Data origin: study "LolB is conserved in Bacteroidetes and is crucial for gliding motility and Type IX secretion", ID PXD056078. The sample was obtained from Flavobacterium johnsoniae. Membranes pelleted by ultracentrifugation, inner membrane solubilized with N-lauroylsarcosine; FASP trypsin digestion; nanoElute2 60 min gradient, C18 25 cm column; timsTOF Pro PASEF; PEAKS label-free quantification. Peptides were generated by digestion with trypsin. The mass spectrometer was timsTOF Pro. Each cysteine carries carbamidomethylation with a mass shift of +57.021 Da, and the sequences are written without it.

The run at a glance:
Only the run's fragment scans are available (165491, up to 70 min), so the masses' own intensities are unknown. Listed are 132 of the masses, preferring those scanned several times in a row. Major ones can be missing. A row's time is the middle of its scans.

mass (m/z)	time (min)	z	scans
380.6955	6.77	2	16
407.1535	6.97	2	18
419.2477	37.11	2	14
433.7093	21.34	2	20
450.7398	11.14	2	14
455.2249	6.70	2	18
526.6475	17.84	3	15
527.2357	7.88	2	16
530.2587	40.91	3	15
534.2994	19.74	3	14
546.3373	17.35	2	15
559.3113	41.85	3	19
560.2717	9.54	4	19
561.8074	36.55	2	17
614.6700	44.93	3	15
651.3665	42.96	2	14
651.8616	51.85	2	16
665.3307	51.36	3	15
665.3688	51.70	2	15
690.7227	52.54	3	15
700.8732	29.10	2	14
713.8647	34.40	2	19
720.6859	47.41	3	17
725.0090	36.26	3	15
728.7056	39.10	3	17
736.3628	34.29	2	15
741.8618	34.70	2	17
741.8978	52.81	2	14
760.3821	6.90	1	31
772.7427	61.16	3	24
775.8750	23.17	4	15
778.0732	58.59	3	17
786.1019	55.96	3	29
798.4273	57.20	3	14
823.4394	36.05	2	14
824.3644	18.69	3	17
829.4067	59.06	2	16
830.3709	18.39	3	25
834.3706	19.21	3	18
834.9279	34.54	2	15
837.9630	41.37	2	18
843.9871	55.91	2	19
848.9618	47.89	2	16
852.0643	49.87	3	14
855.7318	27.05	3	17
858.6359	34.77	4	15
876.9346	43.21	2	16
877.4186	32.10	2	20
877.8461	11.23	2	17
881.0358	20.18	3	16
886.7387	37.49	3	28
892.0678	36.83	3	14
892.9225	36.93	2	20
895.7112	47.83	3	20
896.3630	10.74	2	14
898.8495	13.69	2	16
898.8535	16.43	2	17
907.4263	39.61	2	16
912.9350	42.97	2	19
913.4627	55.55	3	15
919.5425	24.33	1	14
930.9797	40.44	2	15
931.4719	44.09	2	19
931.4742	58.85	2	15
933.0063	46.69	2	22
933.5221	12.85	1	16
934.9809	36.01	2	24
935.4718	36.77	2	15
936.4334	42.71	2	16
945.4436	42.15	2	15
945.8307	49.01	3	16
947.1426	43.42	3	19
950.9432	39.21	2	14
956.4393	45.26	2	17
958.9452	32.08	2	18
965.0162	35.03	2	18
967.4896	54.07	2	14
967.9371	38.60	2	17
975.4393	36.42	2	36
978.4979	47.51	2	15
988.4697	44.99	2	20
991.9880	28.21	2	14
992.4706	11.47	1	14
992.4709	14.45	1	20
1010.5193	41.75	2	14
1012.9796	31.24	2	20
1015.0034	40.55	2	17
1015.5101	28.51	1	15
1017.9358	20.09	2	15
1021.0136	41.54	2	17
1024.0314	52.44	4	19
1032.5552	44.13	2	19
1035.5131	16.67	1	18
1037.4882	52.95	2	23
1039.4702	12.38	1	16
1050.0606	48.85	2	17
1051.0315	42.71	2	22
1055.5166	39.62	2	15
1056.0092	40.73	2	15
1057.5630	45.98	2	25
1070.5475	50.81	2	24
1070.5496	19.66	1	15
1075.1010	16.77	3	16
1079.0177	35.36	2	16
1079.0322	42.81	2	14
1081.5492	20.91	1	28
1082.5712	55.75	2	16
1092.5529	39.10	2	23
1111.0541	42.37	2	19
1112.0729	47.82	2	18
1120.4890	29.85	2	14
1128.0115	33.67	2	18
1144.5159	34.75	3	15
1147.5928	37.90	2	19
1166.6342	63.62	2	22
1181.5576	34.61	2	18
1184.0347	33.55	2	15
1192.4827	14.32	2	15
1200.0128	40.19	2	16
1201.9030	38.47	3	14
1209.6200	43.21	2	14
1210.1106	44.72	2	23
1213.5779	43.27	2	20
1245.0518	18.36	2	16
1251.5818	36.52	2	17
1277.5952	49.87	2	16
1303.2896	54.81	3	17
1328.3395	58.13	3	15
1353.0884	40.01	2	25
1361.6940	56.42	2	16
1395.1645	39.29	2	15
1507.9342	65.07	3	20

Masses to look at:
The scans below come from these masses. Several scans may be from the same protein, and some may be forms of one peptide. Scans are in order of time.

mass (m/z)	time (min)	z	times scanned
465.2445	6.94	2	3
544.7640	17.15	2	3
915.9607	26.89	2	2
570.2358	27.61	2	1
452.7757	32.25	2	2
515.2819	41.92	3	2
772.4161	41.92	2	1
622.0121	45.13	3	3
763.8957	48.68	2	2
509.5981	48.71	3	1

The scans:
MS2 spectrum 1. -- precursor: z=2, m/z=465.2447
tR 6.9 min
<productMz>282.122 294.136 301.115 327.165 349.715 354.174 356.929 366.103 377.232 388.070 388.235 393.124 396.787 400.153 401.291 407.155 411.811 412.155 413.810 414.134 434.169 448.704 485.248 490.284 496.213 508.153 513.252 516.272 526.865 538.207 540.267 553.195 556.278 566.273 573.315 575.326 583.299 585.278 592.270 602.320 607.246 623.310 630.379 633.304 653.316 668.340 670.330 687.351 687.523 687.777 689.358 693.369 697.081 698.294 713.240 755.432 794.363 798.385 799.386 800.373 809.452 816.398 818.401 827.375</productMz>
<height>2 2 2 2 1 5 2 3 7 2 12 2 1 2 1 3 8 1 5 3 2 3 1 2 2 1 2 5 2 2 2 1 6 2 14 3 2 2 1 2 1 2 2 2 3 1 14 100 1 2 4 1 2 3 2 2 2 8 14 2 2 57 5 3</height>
Fragment ions: 388.235 is y3 +NVR | 573.315 is y5 +GQ | 687.351 is y6 +N | 816.398 is y7 +E | 556.278 is y5-NH3 | 670.330 is y6-NH3 | 798.385 is y7-H2O | 301.115 is int(ENG)
Peptide candidates:
1. IENGQNVR - 98%
Protein: Sulfate adenylyltransferase subunit 2 (SAMN05444388_101436, A0A1B2TXX3)

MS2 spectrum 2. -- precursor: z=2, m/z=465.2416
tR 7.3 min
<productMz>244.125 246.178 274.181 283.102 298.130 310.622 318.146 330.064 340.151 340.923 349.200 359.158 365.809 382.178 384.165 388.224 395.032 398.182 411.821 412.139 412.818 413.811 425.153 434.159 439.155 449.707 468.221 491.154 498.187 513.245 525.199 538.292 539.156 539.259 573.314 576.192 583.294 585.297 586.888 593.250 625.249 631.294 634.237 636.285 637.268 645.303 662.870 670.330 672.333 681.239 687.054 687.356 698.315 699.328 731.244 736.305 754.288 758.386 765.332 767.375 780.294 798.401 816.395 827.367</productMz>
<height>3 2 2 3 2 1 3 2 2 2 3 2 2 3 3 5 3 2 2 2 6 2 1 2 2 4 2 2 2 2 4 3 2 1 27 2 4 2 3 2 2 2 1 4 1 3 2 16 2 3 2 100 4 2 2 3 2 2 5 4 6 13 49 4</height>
The same precursor as scan 1 and at about the same time. Recurring here: that scan's y5, y6 and y7.
Fragment ions: 388.224 is y3 +NVR | 573.314 is y5 +GQ | 687.356 is y6 +N | 816.395 is y7 +E | 670.330 is y6-NH3 | 798.401 is y7-H2O | 340.151 is b3-NH3
Peptide candidates:
1. IENGQNVR - 95%
Protein: Sulfate adenylyltransferase subunit 2 (SAMN05444388_101436, A0A1B2TXX3)

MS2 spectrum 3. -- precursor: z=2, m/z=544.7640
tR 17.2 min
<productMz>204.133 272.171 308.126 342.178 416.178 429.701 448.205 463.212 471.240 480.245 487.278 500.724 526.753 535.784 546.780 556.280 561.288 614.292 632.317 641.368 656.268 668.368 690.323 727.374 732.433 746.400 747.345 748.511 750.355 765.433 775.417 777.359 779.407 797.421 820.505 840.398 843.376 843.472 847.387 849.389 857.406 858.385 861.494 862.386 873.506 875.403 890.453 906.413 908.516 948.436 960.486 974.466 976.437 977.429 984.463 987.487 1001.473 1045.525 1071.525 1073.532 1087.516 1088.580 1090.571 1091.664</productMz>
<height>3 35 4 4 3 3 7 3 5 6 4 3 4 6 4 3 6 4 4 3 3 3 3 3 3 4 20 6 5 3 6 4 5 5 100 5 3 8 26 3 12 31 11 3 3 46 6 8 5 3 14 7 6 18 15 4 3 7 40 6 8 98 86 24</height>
Fragment ions: 204.133 is y2 +GK | 448.205 is y4 +DE | 561.288 is y5 +I | 632.317 is y6 +A | 747.345 is y7 +D | 875.403 is y8 +Q | 974.466 is y9 +V | 342.178 is b3 +NVQ | 857.406 is y8-H2O | 858.385 is y8-NH3 | 429.701 is y8-NH3^2
Peptide candidates:
1. NVQDAIDEGK - 99%
Protein: Sulfate adenylyltransferase subunit 2 (SAMN05444388_101436, A0A1B2TXX3)

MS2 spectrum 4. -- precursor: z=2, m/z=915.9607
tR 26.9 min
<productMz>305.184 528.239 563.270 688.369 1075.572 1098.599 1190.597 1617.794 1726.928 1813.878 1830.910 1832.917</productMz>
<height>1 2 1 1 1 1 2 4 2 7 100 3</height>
Fragment ions: 305.184 is y3 +TGK | 563.270 is y5 +EE | 1075.572 is y10 | 1190.597 is y11 +D | 1617.794 is y15 | 528.239 is b5 | 1830.910 is precursor
Peptide candidates:
1. NVQDAIDEGKVVEETGK - 90%
Protein: Sulfate adenylyltransferase subunit 2 (SAMN05444388_101436, A0A1B2TXX3)

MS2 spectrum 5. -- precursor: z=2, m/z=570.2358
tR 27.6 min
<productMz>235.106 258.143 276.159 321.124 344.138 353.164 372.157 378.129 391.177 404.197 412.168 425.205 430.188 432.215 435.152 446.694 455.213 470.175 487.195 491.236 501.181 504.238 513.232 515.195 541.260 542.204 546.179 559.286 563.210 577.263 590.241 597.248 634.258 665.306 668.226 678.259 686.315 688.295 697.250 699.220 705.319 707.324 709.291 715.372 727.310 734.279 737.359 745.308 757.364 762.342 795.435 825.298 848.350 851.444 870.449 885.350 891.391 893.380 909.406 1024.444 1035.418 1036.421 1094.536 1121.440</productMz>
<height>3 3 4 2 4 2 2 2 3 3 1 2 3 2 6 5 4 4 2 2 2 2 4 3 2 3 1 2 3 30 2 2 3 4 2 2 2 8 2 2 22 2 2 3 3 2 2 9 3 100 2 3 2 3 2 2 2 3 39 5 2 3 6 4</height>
Fragment ions: 276.159 is y2 +EK | 391.177 is y3 +D | 577.263 is y4 +W | 705.319 is y5 +Q | 353.164 is y5^2 | 762.342 is y6 +G | 909.406 is y7 +F | 455.213 is y7^2 | 1024.444 is y8 +D | 378.129 is b3 +DDF | 435.152 is b4 +G | 563.210 is b5 +Q | 258.143 is y2-H2O | 688.295 is y5-NH3 | 745.308 is y6-NH3 | 891.391 is y7-H2O | 446.694 is y7-NH3^2 | 546.179 is b5-NH3 | 487.195 is int(GQWD)
Peptide candidates:
1. DDFGQWDEK - 99%
Protein: Sulfate adenylyltransferase subunit 2 (SAMN05444388_101436, A0A1B2TXX3)

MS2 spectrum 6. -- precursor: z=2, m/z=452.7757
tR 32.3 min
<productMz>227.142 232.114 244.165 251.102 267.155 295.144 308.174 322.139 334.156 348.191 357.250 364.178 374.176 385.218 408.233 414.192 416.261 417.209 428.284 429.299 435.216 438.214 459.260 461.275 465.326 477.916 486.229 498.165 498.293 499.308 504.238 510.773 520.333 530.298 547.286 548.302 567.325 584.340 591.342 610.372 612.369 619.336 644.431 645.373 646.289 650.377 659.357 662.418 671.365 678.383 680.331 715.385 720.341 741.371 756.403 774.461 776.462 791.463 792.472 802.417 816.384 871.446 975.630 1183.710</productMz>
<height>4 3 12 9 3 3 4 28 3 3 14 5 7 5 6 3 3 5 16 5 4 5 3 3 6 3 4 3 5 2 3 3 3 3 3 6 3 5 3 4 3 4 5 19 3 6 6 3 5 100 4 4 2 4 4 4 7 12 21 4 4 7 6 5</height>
Fragment ions: 244.165 is y2 +PK | 357.250 is y3 +L | 428.284 is y4 +A | 591.342 is y5 +Y | 678.383 is y6 +S | 791.463 is y7 +L | 548.302 is b5 | 227.142 is y2-NH3 | 459.260 is b4-H2O | 530.298 is b5-H2O | 322.139 is int(SYA) | 348.191 is int(YAL)
Peptide candidates:
1. ILSYALPK - 99%
Protein: Candidate beta-xylosidase/alpha-L-arabinofuranosidase Glycoside hydrolase family 43 (Fjoh_4249, A5FC13)

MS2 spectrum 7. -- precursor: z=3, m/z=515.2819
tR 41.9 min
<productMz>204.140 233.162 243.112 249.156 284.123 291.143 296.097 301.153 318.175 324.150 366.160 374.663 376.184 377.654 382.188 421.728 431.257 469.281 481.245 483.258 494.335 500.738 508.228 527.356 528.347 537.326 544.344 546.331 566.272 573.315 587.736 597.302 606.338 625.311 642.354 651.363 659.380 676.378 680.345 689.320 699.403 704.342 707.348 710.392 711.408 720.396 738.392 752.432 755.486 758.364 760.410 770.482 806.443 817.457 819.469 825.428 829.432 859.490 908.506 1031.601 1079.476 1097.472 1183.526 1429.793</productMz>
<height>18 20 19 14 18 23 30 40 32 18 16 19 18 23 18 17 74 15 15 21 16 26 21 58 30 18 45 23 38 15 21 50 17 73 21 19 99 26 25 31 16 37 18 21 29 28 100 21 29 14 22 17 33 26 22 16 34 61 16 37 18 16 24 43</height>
Fragment ions: 318.175 is y3 +NGK | 431.257 is y4 +L | 544.344 is y5 +I | 659.380 is y6 +D | 806.443 is y7 +F | 573.315 is y10^2 +PEL | 651.363 is y11^2 +R | 1429.793 is y12 +Q | 243.112 is b2 +NQ | 625.311 is b5 +RPE | 738.392 is b6 +L | 500.738 is b8^2 +FD | 301.153 is y3-NH3 | 642.354 is y6-NH3 | 382.188 is b3-NH3 | 710.392 is a6
Peptide candidates:
1. NQRPELFDILNGK - 99%
Protein: Sulfate adenylyltransferase subunit 2 (SAMN05444388_101436, A0A1B2TXX3)

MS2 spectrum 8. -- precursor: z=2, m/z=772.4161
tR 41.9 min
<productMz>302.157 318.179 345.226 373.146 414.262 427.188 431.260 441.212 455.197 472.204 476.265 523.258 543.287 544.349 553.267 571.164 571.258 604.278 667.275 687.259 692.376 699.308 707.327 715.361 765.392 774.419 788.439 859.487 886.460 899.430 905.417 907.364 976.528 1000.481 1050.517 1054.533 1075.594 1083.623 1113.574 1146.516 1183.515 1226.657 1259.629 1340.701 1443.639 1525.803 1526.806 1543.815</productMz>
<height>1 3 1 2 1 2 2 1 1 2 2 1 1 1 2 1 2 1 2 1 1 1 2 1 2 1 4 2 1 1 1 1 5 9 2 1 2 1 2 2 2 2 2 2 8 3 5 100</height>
The same neutral mass as scan 7, at another charge and at about the same time. Shared peaks include scan 7's y3, y4 and y5.
Fragment ions: 318.179 is y3 +NGK | 431.260 is y4 +L | 544.349 is y5 +I | 1000.481 is b8 | 1113.574 is b9 +I | 1226.657 is b10 +L | 1340.701 is b11 +N | 788.439 is y7-H2O
Peptide candidates:
1. NQRPELFDILNGK - 90%
Protein: Sulfate adenylyltransferase subunit 2 (SAMN05444388_101436, A0A1B2TXX3)
Apparently also in the isolation window: GDDEGNVAAQLMGIR (2+, m/z 773.37): 345.226 is y3 | 476.265 is y4 | 687.259 is b7 | 859.487 is y8

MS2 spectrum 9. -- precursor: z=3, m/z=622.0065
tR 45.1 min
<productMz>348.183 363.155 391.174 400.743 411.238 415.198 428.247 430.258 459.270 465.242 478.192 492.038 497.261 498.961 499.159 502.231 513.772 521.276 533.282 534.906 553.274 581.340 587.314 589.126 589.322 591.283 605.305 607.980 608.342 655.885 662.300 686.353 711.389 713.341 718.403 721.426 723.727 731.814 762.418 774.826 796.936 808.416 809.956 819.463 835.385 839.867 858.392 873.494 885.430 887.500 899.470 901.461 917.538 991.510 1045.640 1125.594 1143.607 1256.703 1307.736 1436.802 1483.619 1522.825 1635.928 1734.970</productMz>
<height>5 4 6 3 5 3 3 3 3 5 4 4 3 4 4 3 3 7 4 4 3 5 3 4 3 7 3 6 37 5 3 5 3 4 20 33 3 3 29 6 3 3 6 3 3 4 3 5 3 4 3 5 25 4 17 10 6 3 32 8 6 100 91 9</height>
Fragment ions: 348.183 is y4 | 608.342 is y6 +LF | 721.426 is y7 +L | 917.538 is y9 +PV | 459.270 is y9^2 | 1045.640 is y10 +K | 1307.736 is y12 +FD | 718.403 is y13^2 +Q | 1522.825 is y14 +S | 1635.928 is y15 +I | 1734.970 is y16 +V | 1143.607 is b10 | 1256.703 is b11 +L | 809.956 is y15-NH3^2 | 686.353 is b6-H2O | 465.242 is b8-H2O^2 | 513.772 is b9-H2O^2 | 1125.594 is b10-H2O | 428.247 is int(VISQ) | 478.192 is int(SQFD)
Peptide candidates:
1. EVISQFDKPVLLFSGGK - 90%
Protein: Sulfate adenylyltransferase subunit 2 (SAMN05444388_101436, A0A1B2TXX3)

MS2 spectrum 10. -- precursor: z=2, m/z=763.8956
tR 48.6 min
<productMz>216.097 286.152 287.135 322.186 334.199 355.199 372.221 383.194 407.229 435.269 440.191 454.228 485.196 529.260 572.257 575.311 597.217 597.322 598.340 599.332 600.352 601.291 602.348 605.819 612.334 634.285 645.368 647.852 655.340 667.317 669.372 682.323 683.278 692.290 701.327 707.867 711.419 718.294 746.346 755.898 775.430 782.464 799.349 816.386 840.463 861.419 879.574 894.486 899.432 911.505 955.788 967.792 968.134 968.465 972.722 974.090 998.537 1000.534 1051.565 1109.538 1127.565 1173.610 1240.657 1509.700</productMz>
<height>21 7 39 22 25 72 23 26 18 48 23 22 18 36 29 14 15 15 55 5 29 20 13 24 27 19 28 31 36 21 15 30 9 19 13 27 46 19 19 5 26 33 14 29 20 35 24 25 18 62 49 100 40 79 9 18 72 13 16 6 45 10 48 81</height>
Fragment ions: 322.186 is y2 +FR | 435.269 is y3 +I | 598.340 is y4 +Y | 711.419 is y5 +I | 782.464 is y6 +A | 911.505 is y7 +E | 998.537 is y8 +S | 1127.565 is y9 +E | 1240.657 is y10 +L | 216.097 is b2 +TN | 287.135 is b3 +A | 529.260 is b5 +LE | 816.386 is b8 +SEA | 894.486 is y7-NH3 | 383.194 is b4-NH3 | 799.349 is b8-NH3
Peptide candidates:
1. TNALESEAIYIFR - 99%
Protein: Sulfate adenylyltransferase subunit 2 (SAMN05444388_101436, A0A1B2TXX3)

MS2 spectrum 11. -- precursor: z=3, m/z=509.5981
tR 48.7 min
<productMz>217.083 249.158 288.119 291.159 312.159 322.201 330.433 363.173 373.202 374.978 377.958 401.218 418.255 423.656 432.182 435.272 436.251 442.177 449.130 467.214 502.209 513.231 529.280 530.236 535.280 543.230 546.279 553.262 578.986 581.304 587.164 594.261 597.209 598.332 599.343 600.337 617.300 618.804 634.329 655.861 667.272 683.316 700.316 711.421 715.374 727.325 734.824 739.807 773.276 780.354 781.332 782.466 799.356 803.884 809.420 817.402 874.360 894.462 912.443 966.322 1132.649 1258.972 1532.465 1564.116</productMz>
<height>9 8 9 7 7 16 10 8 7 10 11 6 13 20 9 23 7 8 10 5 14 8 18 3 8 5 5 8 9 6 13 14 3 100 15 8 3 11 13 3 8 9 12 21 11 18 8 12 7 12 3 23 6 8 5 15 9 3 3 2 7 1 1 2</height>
The same neutral mass as scan 10, at another charge and at about the same time. The peaks in common include scan 10's y3, y4, y5 and y6.
Fragment ions: 435.272 is y3 +IFR | 598.332 is y4 +Y | 711.421 is y5 +I | 782.466 is y6 +A | 581.304 is y4-NH3 | 291.159 is y4-NH3^2 | 894.462 is y7-NH3 | 727.325 is b7-H2O | 799.356 is b8-NH3 | 912.443 is b9-NH3 | 288.119 is int(SEA)
Peptide candidates:
1. TNALESEAIYIFR - 90%
Protein: Sulfate adenylyltransferase subunit 2 (SAMN05444388_101436, A0A1B2TXX3)

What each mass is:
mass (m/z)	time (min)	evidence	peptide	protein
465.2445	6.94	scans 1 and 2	IENGQNVR	Sulfate adenylyltransferase subunit 2 (A0A1B2TXX3)
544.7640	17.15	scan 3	NVQDAIDEGK	Sulfate adenylyltransferase subunit 2 (A0A1B2TXX3)
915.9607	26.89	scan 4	NVQDAIDEGKVVEETGK	Sulfate adenylyltransferase subunit 2 (A0A1B2TXX3)
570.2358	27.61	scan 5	DDFGQWDEK	Sulfate adenylyltransferase subunit 2 (A0A1B2TXX3)
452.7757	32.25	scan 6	ILSYALPK	Candidate beta-xylosidase/alpha-L-arabinofuranosidase Glycoside hydrolase family 43 (A5FC13)
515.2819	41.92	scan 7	NQRPELFDILNGK	Sulfate adenylyltransferase subunit 2 (A0A1B2TXX3)
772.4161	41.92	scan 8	NQRPELFDILNGK	Sulfate adenylyltransferase subunit 2 (A0A1B2TXX3)
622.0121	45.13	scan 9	EVISQFDKPVLLFSGGK	Sulfate adenylyltransferase subunit 2 (A0A1B2TXX3)
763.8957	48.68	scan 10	TNALESEAIYIFR	Sulfate adenylyltransferase subunit 2 (A0A1B2TXX3)
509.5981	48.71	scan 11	TNALESEAIYIFR	Sulfate adenylyltransferase subunit 2 (A0A1B2TXX3)

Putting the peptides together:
- Scans 1, 2, 3, 4, 5, 7, 8, 9, 10 and 11: 7 peptides of Sulfate adenylyltransferase subunit 2 (SAMN05444388_101436, A0A1B2TXX3). These scans cover residues 7-36, 89-105 and 151-180 of its 299 residues.